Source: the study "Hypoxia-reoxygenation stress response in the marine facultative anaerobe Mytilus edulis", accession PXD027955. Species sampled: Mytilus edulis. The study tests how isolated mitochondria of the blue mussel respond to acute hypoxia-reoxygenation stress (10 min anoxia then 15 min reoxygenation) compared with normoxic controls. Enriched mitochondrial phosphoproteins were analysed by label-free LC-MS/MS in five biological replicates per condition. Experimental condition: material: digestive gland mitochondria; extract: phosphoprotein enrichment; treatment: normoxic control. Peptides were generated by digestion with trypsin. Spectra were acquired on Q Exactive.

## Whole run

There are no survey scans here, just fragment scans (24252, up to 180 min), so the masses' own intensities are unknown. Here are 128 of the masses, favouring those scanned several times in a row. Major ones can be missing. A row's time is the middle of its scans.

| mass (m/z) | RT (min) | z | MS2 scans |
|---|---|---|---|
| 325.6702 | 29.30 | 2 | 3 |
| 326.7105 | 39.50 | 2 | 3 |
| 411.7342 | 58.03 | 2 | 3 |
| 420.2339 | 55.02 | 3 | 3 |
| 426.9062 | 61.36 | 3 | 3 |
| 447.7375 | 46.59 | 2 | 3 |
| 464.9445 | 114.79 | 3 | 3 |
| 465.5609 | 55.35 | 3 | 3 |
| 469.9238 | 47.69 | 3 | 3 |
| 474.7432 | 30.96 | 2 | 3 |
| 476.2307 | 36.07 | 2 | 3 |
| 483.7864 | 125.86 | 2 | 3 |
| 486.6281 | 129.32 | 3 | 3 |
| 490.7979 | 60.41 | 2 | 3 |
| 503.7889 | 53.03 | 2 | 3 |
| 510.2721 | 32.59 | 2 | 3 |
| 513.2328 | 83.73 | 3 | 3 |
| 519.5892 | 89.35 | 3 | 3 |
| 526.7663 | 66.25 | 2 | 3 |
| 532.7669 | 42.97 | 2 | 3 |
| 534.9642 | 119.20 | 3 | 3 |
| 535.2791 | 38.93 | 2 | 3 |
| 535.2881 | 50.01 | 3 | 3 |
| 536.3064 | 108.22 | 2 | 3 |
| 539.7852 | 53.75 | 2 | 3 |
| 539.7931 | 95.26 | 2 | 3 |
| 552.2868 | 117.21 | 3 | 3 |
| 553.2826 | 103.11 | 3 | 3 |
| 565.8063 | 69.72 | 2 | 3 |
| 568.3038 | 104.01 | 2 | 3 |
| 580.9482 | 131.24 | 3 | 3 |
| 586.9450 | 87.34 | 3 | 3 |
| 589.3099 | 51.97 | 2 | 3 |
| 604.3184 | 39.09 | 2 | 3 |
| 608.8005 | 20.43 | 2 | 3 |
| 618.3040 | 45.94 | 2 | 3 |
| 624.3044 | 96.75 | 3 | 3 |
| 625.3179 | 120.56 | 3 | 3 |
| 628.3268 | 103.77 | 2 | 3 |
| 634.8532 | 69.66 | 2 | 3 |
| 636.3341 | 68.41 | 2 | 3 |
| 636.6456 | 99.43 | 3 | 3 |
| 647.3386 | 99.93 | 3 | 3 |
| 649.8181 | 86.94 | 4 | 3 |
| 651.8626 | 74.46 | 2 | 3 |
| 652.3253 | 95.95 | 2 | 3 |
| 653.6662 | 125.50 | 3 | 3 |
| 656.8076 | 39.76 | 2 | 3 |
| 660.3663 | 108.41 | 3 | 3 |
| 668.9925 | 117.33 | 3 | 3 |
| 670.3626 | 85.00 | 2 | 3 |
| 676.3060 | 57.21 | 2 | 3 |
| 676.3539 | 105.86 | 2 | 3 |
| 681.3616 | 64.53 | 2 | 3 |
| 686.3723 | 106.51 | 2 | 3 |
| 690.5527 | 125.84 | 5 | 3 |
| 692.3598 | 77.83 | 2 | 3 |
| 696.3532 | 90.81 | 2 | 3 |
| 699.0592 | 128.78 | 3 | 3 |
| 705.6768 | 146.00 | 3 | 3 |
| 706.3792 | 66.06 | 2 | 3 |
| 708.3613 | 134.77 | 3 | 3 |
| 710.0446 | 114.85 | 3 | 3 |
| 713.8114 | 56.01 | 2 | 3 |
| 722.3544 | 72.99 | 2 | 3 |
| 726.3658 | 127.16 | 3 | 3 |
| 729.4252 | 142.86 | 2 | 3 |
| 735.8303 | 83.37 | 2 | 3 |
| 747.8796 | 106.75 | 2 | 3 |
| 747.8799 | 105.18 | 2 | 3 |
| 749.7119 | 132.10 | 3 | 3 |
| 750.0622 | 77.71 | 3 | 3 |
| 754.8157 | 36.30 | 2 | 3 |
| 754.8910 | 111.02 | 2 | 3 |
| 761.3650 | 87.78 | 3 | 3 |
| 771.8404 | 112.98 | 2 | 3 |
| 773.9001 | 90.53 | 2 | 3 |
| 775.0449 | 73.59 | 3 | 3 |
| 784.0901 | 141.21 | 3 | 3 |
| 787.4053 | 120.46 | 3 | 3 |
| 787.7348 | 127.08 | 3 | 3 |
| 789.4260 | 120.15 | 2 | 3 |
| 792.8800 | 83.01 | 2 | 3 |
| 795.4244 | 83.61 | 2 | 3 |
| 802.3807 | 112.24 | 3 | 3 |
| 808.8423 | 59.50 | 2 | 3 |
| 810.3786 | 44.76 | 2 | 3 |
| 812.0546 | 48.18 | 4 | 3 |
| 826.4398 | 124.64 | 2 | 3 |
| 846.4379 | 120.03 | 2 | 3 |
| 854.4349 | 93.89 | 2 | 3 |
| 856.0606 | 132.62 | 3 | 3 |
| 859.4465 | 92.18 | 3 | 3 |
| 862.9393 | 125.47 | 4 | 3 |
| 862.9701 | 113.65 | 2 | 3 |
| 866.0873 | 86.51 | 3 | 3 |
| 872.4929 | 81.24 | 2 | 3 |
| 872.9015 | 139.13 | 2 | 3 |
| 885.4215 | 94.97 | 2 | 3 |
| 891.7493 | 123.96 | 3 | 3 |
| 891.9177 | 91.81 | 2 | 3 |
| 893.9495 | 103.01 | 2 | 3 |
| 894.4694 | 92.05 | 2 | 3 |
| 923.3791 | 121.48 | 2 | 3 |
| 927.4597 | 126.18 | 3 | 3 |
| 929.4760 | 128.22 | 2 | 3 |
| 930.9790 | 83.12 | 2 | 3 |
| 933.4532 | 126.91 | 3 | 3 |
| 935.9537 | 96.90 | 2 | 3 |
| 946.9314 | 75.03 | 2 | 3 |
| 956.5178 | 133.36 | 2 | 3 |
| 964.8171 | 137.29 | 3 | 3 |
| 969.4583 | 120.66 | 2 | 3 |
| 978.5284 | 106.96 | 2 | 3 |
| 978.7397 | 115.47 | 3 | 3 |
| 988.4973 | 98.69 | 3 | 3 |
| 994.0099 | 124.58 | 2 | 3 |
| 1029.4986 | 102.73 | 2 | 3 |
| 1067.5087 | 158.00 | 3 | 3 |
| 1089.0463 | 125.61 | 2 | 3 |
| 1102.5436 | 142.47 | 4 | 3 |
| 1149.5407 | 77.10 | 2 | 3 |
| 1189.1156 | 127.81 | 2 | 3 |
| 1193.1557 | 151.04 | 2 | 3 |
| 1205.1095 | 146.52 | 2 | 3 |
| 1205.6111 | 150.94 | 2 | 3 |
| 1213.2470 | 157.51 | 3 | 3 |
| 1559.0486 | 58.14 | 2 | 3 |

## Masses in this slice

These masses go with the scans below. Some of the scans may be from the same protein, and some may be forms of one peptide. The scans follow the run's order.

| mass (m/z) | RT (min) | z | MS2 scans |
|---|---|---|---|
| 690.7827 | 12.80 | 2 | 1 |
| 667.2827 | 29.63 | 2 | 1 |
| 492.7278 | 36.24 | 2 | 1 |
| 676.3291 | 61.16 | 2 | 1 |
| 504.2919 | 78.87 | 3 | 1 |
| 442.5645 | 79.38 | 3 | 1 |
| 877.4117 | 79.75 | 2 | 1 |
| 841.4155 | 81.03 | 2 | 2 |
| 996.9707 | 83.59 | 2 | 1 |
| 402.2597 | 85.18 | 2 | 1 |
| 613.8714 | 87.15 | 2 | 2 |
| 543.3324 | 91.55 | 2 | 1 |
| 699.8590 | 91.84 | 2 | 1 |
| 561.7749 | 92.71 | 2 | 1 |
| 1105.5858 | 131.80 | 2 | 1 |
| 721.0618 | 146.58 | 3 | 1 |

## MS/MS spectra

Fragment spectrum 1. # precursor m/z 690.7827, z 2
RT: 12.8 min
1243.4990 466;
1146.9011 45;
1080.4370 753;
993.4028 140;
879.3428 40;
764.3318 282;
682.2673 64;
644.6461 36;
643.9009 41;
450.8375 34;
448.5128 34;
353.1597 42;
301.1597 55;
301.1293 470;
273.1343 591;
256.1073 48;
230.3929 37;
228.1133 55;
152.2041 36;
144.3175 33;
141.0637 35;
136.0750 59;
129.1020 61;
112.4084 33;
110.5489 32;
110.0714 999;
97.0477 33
Identified fragments:
y6	764.3318
y8	993.4028
y9	1080.4370
y10	1243.4990
b2	301.1293
a2	273.1343
p-NH3++	682.2673
immonium H	110.0714
immonium Y	136.0750
Best candidate: HYSNDNEC(cam)VSR
Conf.: 90%

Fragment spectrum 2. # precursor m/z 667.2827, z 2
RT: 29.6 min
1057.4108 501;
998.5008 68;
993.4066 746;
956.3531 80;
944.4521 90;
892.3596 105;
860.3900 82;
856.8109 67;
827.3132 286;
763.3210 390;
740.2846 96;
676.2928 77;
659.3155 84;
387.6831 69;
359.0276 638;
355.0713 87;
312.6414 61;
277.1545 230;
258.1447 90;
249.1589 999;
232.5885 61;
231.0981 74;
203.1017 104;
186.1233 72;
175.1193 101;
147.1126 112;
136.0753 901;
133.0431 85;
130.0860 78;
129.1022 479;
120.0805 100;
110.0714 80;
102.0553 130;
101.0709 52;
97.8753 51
Identified fragments:
y1	175.1193
y6	740.2846
y7	827.3132
y8	956.3531
y9	1057.4108
b2	277.1545
y6-CH4SO	676.2928
y7-CH4SO	763.3210
y8-CH4SO	892.3596
y9-CH4SO	993.4066
a2	249.1589
internal-TE-CO	203.1017
internal-TE	231.0981
immonium E	102.0553
immonium Y	136.0753
Best candidate: YITESSDEM(ox)SR
Conf.: 99%

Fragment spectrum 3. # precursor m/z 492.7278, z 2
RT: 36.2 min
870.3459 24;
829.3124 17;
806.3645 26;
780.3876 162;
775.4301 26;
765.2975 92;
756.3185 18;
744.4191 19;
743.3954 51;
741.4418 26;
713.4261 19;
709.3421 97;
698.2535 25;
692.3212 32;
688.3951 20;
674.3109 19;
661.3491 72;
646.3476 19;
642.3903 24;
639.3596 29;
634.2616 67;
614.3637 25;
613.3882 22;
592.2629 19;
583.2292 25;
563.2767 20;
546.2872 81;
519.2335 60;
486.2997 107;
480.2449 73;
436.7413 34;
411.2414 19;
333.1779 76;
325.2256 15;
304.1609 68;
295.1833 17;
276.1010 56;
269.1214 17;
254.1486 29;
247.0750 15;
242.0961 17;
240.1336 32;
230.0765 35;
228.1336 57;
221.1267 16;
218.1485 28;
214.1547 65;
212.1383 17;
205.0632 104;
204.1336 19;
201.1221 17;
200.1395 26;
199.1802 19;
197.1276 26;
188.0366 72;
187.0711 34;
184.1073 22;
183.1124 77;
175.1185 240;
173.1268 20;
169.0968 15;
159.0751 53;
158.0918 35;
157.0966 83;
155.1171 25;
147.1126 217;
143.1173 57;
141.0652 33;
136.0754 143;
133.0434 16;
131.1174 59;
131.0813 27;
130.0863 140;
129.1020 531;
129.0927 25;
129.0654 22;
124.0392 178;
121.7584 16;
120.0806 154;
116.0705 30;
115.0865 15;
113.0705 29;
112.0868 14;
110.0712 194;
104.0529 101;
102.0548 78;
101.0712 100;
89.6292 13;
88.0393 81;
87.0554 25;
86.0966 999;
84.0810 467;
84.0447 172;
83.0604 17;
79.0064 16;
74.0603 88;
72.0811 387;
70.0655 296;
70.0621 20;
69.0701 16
Identified fragments:
y1	175.1185
y2	304.1609
y4	546.2872
y6	780.3876
b2	205.0632
b3	276.1010
y1-NH3	158.0918
y5-NH3	692.3212
b2-CH4SO	141.0652
immonium E-H2O	84.0447
immonium L/I	86.0966
immonium E	102.0548
immonium M	104.0529
immonium R-NH3	112.0868
immonium Y	136.0754
Best candidate: GM(ox)AYLEER
Conf.: 99%

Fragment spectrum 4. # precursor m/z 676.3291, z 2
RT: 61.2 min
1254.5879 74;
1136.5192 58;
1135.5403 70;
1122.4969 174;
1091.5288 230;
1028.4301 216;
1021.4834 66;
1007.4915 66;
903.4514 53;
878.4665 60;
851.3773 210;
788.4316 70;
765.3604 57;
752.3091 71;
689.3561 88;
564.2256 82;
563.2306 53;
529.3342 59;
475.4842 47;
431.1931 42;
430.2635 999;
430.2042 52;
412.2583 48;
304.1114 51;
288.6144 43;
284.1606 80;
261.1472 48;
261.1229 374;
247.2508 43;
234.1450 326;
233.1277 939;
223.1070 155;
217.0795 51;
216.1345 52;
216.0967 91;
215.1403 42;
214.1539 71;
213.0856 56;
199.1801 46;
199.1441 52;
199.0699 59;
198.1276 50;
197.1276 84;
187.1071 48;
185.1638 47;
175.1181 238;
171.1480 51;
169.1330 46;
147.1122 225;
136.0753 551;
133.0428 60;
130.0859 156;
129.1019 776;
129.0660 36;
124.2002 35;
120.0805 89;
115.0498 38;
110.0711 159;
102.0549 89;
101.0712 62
Identified fragments:
y1	147.1122
y2	234.1450
y4	430.2635
y5	529.3342
y6	689.3561
y7	788.4316
y8	903.4514
y10	1091.5288
y11	1254.5879
b2	261.1229
b5	564.2256
y1-H2O	129.1019
y1-NH3	130.0859
y2-H2O	216.1345
y4-H2O	412.2583
b4-H2O	431.1931
a2	233.1277
internal-VP-CO	169.1330
internal-VS	187.1071
internal-VP	197.1276
internal-TD-H2O	199.0699
internal-TD	217.0795
internal-PVS	284.1606
internal-STD	304.1114
immonium C(cam)	133.0428
immonium Y	136.0753
Best candidate: PYSTDVC(cam)VPVSK
Conf.: 99%

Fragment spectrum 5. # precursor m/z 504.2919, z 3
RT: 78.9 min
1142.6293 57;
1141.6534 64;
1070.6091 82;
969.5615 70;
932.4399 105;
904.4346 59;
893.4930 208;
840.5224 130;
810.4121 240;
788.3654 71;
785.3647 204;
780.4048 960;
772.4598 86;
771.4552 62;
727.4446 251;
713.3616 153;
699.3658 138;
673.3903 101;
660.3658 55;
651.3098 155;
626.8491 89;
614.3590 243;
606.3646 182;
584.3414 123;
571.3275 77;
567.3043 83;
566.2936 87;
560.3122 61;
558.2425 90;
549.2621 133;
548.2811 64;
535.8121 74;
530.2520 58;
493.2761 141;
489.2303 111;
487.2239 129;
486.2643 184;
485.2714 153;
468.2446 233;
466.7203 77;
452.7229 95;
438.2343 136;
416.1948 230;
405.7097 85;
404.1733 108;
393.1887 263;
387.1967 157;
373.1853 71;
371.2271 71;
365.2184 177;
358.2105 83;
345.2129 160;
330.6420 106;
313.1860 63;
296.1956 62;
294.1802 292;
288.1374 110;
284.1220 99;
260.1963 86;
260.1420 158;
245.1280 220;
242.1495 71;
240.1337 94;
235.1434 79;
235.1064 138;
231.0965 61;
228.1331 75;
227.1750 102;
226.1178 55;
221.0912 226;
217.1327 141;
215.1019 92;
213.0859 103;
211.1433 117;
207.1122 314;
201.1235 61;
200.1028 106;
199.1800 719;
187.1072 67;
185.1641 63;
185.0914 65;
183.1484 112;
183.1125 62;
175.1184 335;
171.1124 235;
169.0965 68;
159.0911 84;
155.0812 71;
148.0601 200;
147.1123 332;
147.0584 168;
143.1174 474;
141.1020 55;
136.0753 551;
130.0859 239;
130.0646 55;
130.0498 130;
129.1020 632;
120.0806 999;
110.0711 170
Identified fragments:
y1	175.1184
y3	387.1967
y4	486.2643
y5	614.3590
y6	727.4446
y7	840.5224
y8	969.5615
y9	1070.6091
y9++	535.8121
y10	1141.6534
y10++	571.3275
b2	171.1124
b3	242.1495
y11-NH3++	626.8491
b13-NH3++	660.3658
a2	143.1174
Best candidate: GLAQATEIIKVPDR
Conf.: 99%

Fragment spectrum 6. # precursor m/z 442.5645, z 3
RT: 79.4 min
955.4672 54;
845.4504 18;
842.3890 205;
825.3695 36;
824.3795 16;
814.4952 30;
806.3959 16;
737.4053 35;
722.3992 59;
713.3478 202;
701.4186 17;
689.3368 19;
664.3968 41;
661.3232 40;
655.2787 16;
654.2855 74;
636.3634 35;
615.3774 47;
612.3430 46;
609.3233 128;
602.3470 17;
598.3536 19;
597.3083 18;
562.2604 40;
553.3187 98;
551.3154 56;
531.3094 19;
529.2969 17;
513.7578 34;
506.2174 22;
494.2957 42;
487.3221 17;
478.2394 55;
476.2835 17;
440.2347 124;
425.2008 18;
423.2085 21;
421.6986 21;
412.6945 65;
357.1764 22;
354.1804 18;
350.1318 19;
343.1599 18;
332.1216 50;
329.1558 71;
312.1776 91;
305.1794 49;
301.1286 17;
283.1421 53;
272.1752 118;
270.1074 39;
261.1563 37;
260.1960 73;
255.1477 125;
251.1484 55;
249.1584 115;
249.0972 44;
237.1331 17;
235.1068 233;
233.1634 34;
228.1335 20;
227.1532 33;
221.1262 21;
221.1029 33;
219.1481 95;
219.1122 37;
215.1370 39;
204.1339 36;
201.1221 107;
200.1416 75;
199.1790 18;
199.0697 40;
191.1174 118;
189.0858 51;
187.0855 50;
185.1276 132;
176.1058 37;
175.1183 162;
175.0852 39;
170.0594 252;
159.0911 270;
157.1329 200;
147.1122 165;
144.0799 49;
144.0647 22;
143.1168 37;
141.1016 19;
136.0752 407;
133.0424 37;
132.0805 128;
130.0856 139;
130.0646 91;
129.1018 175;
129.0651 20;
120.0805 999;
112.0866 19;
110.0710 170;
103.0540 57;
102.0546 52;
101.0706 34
Identified fragments:
y1	175.1183
y2	312.1776
y3	440.2347
y4	553.3187
y5	713.3478
y5++	357.1764
y6	842.3890
y6++	421.6986
y7	955.4672
y7++	478.2394
y8++	513.7578
y3-NH3	423.2085
y6-H2O	824.3795
y6-NH3	825.3695
y6-H2O++	412.6945
a2	272.1752
immonium Q	101.0706
immonium E	102.0546
immonium H	110.0710
immonium R-NH3	112.0866
immonium C(cam)	133.0424
immonium W	159.0911
Best candidate: WLALEC(cam)IQHR
Conf.: 99%

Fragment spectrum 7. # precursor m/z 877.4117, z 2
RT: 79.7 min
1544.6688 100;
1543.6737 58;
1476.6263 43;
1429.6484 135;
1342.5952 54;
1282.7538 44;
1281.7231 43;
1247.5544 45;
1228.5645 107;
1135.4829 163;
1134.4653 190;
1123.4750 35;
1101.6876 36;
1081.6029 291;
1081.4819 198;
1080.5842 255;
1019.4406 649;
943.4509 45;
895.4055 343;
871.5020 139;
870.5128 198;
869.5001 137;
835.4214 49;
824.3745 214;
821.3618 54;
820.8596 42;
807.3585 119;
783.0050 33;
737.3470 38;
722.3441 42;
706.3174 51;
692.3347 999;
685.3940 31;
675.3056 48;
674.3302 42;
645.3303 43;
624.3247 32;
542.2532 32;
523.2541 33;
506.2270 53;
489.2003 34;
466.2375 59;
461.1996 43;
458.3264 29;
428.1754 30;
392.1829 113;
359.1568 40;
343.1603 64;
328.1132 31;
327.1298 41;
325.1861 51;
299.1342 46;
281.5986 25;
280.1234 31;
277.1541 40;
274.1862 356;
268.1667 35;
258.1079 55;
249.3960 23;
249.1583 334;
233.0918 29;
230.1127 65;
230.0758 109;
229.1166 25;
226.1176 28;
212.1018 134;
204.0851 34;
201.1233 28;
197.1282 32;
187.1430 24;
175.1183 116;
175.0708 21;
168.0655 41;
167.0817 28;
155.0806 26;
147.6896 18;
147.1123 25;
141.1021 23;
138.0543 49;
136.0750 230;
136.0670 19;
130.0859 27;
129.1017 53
Identified fragments:
y1	175.1183
y2	274.1862
y7	737.3470
y8	824.3745
y9	895.4055
y10	1081.4819
y11	1228.5645
y12	1342.5952
y13	1429.6484
y14	1543.6737
y15++	820.8596
b3	325.1861
y8-NH3	807.3585
y13-H2O++	706.3174
internal-PNS	299.1342
y15++ 13C	821.3618
y14 13C	1544.6688
Best candidate: IPNSNFWASSSSSDVR
Conf.: 99%
Looks chimeric with: YIDNIDPDDPEYQR [z=2] - b2 277.1541, b3 392.1829, y3 466.2375, y5 692.3347, y8 1019.4406, y9 1134.4653, y10 1247.5544, y12 1476.6263

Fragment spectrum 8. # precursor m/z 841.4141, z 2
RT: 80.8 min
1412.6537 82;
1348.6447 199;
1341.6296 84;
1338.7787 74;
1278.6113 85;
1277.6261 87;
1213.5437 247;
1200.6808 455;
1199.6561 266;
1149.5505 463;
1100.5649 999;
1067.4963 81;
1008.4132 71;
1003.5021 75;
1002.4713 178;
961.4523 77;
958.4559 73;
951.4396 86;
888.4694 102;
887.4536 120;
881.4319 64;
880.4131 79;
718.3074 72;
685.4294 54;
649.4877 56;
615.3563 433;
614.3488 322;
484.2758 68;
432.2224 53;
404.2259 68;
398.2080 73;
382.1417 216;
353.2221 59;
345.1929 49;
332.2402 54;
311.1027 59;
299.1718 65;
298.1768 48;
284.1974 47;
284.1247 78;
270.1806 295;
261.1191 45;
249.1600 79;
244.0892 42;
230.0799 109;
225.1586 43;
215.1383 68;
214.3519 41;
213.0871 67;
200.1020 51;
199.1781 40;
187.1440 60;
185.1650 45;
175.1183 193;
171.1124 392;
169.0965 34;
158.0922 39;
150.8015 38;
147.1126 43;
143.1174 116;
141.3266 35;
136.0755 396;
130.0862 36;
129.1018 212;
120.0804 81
Identified fragments:
y1	175.1183
y3	404.2259
y7	880.4131
y8	951.4396
y10	1213.5437
y11	1341.6296
y12	1412.6537
b2	171.1124
b3	270.1806
b12	1278.6113
y1-NH3	158.0922
y8-CH4SO	887.4536
y10-CH4SO	1149.5505
y12-CH4SO	1348.6447
a2	143.1174
internal-VAQ	299.1718
immonium F	120.0804
Best candidate: AVVAQFDASEM(ox)ITQR
Conf.: 99%

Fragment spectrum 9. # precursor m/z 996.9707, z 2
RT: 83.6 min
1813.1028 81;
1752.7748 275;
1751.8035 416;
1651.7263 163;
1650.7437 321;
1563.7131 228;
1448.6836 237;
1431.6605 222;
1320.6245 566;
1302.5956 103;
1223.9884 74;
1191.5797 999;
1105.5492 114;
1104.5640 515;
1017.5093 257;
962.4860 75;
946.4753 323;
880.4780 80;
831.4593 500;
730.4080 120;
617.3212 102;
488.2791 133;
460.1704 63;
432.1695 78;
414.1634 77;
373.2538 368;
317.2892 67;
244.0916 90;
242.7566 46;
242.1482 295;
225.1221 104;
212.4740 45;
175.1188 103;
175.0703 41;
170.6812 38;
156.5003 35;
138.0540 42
Identified fragments:
y1	175.1188
y3	373.2538
y4	488.2791
y5	617.3212
y6	730.4080
y7	831.4593
y8	946.4753
y9	1017.5093
y10	1104.5640
y11	1191.5797
y12	1320.6245
y13	1448.6836
y14	1563.7131
y15	1650.7437
y16	1751.8035
b2	242.1482
y12-H2O	1302.5956
y13-NH3	1431.6605
b2-NH3	225.1221
internal-SS	175.0703
internal-DQ	244.0916
internal-QTSD	432.1695
Best candidate: LQTSDQESSADTIEDVVR
Conf.: 99%

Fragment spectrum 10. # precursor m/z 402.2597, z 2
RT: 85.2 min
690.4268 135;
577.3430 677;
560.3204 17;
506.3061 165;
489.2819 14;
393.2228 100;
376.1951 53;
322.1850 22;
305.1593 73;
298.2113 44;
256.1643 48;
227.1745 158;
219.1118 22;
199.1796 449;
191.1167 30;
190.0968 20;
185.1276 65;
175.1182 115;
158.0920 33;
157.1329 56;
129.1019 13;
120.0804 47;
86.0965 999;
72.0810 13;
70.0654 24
Identified fragments:
y1	175.1182
y2	322.1850
y3	393.2228
y4	506.3061
y5	577.3430
y6	690.4268
b2	227.1745
b3	298.2113
y1-NH3	158.0920
y2-NH3	305.1593
y3-NH3	376.1951
y4-NH3	489.2819
y5-NH3	560.3204
a2	199.1796
internal-LA-CO	157.1329
internal-LA	185.1276
internal-AF-CO	191.1167
internal-AF	219.1118
internal-ALA	256.1643
immonium L/I	86.0965
immonium F	120.0804
Best candidate: LLALAFR
Conf.: 99%

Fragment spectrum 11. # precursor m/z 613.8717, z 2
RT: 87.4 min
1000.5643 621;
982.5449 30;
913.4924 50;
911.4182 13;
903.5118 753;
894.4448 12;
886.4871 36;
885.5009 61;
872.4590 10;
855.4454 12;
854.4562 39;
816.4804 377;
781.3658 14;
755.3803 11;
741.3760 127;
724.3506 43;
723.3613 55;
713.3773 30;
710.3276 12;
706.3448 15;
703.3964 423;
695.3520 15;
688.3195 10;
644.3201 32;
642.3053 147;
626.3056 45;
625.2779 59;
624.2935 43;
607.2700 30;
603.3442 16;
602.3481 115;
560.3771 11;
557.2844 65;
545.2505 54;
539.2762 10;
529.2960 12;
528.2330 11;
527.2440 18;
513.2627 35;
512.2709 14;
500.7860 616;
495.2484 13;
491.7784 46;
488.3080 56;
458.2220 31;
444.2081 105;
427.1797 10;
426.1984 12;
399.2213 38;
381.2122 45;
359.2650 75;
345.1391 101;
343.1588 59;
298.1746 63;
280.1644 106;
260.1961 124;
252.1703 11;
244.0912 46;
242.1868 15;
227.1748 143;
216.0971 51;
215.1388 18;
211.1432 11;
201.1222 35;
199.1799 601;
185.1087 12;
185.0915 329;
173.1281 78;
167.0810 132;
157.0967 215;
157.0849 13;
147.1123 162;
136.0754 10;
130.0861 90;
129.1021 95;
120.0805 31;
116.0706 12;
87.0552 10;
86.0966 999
Identified fragments:
y1	147.1123
y2	260.1961
y3	359.2650
y4	488.3080
y5	602.3481
y6	703.3964
y7	816.4804
y8	903.5118
y9	1000.5643
y9++	500.7860
b2	227.1748
y1-H2O	129.1021
y1-NH3	130.0861
y2-H2O	242.1868
y8-H2O	885.5009
y8-NH3	886.4871
y9-H2O	982.5449
y9-H2O++	491.7784
a2	199.1799
internal-PS-CO	157.0967
internal-PS-H2O	167.0810
internal-SI-CO	173.1281
internal-PS	185.0915
internal-SI	201.1222
internal-LP	211.1432
internal-IT	215.1388
internal-TN	216.0971
internal-NE	244.0912
internal-LPS-H2O	280.1644
internal-LPS	298.1746
internal-NEV	343.1588
internal-TNE	345.1391
internal-PSIT	399.2213
internal-TNEV	444.2081
internal-ITNE	458.2220
internal-PSITN	513.2627
internal-PSITNE	642.3053
immonium L/I	86.0966
immonium N	87.0552
Best candidate: ILPSITNEVLK
Conf.: 99%

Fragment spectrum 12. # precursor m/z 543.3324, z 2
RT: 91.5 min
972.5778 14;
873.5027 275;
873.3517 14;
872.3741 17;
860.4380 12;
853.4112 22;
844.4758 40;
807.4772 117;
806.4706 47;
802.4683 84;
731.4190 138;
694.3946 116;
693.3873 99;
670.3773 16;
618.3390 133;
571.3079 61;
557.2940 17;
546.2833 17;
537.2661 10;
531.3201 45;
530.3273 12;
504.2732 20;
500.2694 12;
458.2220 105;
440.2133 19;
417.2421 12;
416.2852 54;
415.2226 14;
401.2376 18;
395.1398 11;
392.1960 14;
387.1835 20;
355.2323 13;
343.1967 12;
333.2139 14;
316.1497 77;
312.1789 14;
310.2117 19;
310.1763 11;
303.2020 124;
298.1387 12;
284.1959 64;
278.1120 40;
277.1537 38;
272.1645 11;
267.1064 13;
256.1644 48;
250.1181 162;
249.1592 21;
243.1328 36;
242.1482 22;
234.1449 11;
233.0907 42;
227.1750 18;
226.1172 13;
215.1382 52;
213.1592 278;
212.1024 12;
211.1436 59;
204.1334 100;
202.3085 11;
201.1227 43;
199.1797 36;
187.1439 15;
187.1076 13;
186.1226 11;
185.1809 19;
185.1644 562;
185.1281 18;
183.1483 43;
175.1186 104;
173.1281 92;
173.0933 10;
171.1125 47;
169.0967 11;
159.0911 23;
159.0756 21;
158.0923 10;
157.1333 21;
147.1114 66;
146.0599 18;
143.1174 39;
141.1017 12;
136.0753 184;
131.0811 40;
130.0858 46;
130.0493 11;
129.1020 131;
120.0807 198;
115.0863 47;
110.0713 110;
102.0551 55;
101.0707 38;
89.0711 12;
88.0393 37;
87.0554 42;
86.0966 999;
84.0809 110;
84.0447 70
Identified fragments:
y1	147.1114
y2	204.1334
y3	303.2020
y4	416.2852
y5	531.3201
y6	618.3390
y7	731.4190
y8	802.4683
y9	873.5027
y10	972.5778
b2	213.1592
b3	284.1959
b4	355.2323
b7	670.3773
y1-H2O	129.1020
y1-NH3	130.0858
y2-H2O	186.1226
y2-NH3	187.1076
a2	185.1644
internal-VA-CO	143.1174
internal-AL-CO	157.1333
internal-VA	171.1125
internal-LS-CO	173.1281
internal-AL	185.1281
internal-LS	201.1227
internal-VAA	242.1482
internal-AAL	256.1644
internal-LSD-H2O	298.1387
internal-LSD	316.1497
internal-AALS	343.1967
internal-ALSD	387.1835
immonium K-NH3	84.0809
immonium L/I	86.0966
immonium D	88.0393
Best candidate: LVAALSDIVGK
Conf.: 99%
Looks chimeric with: NYIYLLER [z=2] - y1 175.1186, b2 278.1120, y3 417.2421, y4 530.3273, y5 693.3873, y6 806.4706

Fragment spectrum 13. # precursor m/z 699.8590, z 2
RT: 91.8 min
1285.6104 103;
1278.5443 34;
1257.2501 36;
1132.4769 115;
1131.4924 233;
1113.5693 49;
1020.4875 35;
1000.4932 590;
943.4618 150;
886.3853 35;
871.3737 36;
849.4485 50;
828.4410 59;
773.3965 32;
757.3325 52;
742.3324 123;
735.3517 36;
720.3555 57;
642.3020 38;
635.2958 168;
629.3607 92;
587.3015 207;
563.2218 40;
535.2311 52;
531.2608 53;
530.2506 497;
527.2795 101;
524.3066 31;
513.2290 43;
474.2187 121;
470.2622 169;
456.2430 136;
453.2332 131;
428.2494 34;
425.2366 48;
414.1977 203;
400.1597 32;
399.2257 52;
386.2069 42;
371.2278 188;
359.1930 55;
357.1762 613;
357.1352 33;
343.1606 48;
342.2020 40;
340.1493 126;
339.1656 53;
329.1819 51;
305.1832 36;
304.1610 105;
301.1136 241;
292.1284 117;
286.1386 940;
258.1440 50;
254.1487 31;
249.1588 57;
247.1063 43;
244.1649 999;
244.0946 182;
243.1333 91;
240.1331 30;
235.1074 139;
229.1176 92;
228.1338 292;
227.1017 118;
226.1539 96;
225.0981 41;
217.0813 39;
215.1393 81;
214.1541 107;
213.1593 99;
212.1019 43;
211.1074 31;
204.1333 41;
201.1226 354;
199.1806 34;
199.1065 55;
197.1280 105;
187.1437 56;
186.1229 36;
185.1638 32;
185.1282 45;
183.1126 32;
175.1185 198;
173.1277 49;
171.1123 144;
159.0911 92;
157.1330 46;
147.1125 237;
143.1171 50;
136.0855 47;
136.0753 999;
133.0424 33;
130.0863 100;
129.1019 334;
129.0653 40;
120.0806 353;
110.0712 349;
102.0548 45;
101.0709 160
Identified fragments:
y1	147.1125
y2	244.1649
y3	359.1930
y4	474.2187
y5	587.3015
y7	828.4410
y8	943.4618
y9	1000.4932
y10	1113.5693
y12	1285.6104
b2	171.1123
b3	286.1386
b4	399.2257
b5	456.2430
y1-H2O	129.1019
y1-NH3	130.0863
y2-H2O	226.1539
a2	143.1171
a3	258.1440
a4	371.2278
a5	428.2494
internal-GDQ	301.1136
internal-ILD	342.2020
internal-GDIG	343.1606
internal-DQI	357.1762
internal-IGDQ	414.1977
internal-DQIL	470.2622
immonium Q	101.0709
Best candidate: LGDIGDQILDDPK
Conf.: 99%

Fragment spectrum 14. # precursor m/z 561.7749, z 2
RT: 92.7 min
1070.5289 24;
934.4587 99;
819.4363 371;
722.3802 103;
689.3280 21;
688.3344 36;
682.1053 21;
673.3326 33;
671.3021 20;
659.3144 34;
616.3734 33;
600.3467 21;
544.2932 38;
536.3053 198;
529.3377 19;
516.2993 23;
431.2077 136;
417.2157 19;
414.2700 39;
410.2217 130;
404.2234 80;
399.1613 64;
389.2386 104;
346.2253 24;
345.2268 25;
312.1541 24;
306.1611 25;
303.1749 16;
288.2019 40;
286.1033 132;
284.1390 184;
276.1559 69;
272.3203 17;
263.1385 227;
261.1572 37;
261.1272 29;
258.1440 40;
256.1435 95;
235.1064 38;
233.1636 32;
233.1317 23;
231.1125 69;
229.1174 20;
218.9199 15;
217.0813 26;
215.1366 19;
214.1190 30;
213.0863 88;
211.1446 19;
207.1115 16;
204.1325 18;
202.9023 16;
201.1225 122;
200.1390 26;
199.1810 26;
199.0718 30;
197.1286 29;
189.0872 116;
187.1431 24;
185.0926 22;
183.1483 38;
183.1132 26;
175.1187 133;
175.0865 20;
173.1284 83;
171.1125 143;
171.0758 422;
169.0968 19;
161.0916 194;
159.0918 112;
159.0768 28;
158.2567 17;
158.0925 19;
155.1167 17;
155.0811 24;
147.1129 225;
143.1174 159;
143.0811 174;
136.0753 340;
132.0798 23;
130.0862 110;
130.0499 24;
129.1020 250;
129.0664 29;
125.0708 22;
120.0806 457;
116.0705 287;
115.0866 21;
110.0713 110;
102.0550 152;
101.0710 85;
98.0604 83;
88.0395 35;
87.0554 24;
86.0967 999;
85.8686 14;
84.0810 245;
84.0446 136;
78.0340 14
Identified fragments:
y1	147.1129
y2	276.1559
y3	389.2386
y4	536.3053
y5	722.3802
y6	819.4363
y6++	410.2217
y7	934.4587
b2	189.0872
y1-H2O	129.1020
y1-NH3	130.0862
y2-H2O	258.1440
b2-H2O	171.0758
b3-H2O	286.1033
a2	161.0916
internal-DP-CO	185.0926
internal-TD-H2O	199.0718
internal-DP	213.0863
internal-TD	217.0813
internal-FL-CO	233.1636
internal-PW-CO	256.1435
internal-FL	261.1572
internal-PW	284.1390
internal-DPW	399.1613
internal-PWF	431.2077
internal-PWFL	544.2932
internal-PWFLE	673.3326
immonium E-H2O	84.0446
immonium K-NH3	84.0810
immonium L/I	86.0967
immonium D	88.0395
immonium E	102.0550
immonium F	120.0806
immonium W	159.0918
Best candidate: STDPWFLEK
Conf.: 99%

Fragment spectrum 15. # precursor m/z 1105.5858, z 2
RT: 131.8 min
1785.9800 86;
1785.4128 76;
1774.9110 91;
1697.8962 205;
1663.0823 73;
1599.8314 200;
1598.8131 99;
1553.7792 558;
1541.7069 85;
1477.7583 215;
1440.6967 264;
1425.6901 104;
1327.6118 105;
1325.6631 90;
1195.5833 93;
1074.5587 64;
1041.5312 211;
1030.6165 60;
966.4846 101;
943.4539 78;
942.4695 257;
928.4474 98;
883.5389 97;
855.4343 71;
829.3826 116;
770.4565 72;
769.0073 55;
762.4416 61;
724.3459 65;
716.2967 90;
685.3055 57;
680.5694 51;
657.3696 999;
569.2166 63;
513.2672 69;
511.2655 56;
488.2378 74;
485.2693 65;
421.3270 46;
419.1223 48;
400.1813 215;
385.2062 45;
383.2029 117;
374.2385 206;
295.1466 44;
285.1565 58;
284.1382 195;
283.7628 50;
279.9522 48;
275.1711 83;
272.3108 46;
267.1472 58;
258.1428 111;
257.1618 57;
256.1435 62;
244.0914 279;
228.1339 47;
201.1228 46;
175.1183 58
Identified fragments:
y2	275.1711
y3	374.2385
y5	657.3696
y6	770.4565
y7	883.5389
y8	1030.6165
y14	1598.8131
y15	1697.8962
b3	285.1565
b4	400.1813
b5	513.2672
b10	942.4695
b13	1327.6118
b14	1440.6967
b15	1553.7792
y2-NH3	258.1428
b3-H2O	267.1472
a3	257.1618
a5	485.2693
internal-VQ	228.1339
internal-QD	244.0914
internal-PW-CO	256.1435
internal-PW	284.1382
internal-PWVQ	511.2655
Best candidate: GVQDIVSGEGTHFLIPWVQK
Conf.: 99%

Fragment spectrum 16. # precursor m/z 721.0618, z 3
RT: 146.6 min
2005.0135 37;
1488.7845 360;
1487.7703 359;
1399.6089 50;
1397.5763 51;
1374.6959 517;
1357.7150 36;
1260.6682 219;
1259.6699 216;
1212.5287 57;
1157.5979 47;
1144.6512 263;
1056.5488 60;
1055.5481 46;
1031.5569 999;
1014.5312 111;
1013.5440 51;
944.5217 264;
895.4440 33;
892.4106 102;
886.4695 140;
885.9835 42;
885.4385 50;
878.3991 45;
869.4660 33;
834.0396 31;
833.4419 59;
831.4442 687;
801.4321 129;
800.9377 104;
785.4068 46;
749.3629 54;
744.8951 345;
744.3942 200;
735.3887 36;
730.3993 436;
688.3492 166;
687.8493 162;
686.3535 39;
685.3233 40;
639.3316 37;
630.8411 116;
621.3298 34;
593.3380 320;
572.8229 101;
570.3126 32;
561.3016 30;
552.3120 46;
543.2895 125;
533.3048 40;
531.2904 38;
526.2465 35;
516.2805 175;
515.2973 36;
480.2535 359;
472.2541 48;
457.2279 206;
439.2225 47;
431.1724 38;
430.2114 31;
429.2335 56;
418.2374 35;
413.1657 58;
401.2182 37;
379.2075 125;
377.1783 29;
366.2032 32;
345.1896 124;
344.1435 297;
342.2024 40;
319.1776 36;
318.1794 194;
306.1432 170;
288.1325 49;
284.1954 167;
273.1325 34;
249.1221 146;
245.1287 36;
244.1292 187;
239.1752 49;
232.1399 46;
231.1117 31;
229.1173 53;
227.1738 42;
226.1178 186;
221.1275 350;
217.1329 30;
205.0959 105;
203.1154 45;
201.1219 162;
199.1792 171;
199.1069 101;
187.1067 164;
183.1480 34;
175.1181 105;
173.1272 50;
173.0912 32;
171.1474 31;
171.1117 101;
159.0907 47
Identified fragments:
y1	175.1181
y2	232.1399
y3	379.2075
y4	480.2535
y5	593.3380
y6	730.3993
y7	831.4442
y8	944.5217
y9	1031.5569
y9++	516.2805
y10	1144.6512
y10++	572.8229
y11	1259.6699
y12	1374.6959
y12++	687.8493
y13	1487.7703
y13++	744.3942
y14++	800.9377
y16++	885.9835
b3	244.1292
b6	561.3016
y9-H2O	1013.5440
y9-NH3	1014.5312
y11-H2O++	621.3298
y13-H2O++	735.3887
b3-H2O	226.1178
b5-H2O	430.2114
b6-H2O	543.2895
a6	533.3048
internal-GL	171.1117
internal-AT	173.0912
internal-IS-CO	173.1272
internal-LI-CO	199.1792
internal-IS	201.1219
internal-FG	205.0959
internal-TF-CO	221.1275
internal-LI	227.1738
internal-LD	229.1173
internal-TF-H2O	231.1117
internal-TF	249.1221
internal-GLI	284.1954
internal-TFG-H2O	288.1325
internal-TFG	306.1432
internal-FGL	318.1794
internal-ILD	342.2024
internal-LDD	344.1435
internal-ATFG	377.1783
internal-DISL	429.2335
internal-DDIS	431.1724
internal-ILDD	457.2279
y12++ 13C	688.3492
y13++ 13C	744.8951
y14++ 13C	801.4321
y11 13C	1260.6682
y13 13C	1488.7845
Best candidate: AATFGLILDDISLTHLTFGR
Conf.: 99%

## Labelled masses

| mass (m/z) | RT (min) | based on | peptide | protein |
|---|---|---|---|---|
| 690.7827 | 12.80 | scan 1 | HYSNDNEC(cam)VSR | Receptor protein-tyrosine kinase (A0A8S3UNZ7) |
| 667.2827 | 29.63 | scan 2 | YITESSDEM(ox)SR | CNTNAP2 (A0A8S3TT67) |
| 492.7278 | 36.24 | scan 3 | GM(ox)AYLEER | Receptor protein-tyrosine kinase (A0A8S3UNZ7) |
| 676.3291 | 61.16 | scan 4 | PYSTDVC(cam)VPVSK | Probable D-lactate dehydrogenase, mitochondrial (A0A8S3T945) |
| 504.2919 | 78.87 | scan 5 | GLAQATEIIKVPDR | Probable D-lactate dehydrogenase, mitochondrial (A0A8S3T945) |
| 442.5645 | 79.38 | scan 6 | WLALEC(cam)IQHR | Receptor protein-tyrosine kinase (A0A8S3UNZ7) |
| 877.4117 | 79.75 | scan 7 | IPNSNFWASSSSSDVR | CNTNAP2 (A0A8S3TT67) |
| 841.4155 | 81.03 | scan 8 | AVVAQFDASEM(ox)ITQR | Prohibitin (A0A8S3U687) |
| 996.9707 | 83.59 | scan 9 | LQTSDQESSADTIEDVVR | CNTNAP2 (A0A8S3TT67) |
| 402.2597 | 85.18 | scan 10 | LLALAFR | Prohibitin (A0A8S3U687) |
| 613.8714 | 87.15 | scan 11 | ILPSITNEVLK | Prohibitin (A0A8S3U687) |
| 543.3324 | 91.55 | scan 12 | LVAALSDIVGK | Probable D-lactate dehydrogenase, mitochondrial (A0A8S3T945) |
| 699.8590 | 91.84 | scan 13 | LGDIGDQILDDPK | CNTNAP2 (A0A8S3TT67) |
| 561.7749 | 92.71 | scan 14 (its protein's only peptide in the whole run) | STDPWFLEK | TIR domain-containing protein (A0A8S3UYS8) (rests on one peptide) |
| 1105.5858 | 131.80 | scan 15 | GVQDIVSGEGTHFLIPWVQK | Prohibitin (A0A8S3U687) |
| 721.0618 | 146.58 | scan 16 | AATFGLILDDISLTHLTFGR | Prohibitin (A0A8S3U687) |

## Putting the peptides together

- Scans 1, 3 and 6: 3 peptides of Receptor protein-tyrosine kinase (MEDL_55070, A0A8S3UNZ7). These scans cover residues 212-222, 954-961 and 1010-1019 of its 1405 residues.
- Scans 2, 7, 9 and 13: 4 peptides of CNTNAP2 (MEDL_49520, A0A8S3TT67). These scans cover residues 50-65, 447-464, 919-929 and 1141-1153 of its 1314 residues.
- Scans 4, 5 and 12: 3 peptides of Probable D-lactate dehydrogenase, mitochondrial (MEDL_40170, A0A8S3T945). These scans cover residues 26-50 and 372-383 of its 494 residues.
- Scans 8, 10, 11, 15 and 16: 5 peptides of Prohibitin (MEDL_50108, A0A8S3U687). These scans cover residues 42-61, 116-141, 156-175 and 206-212 of its 255 residues.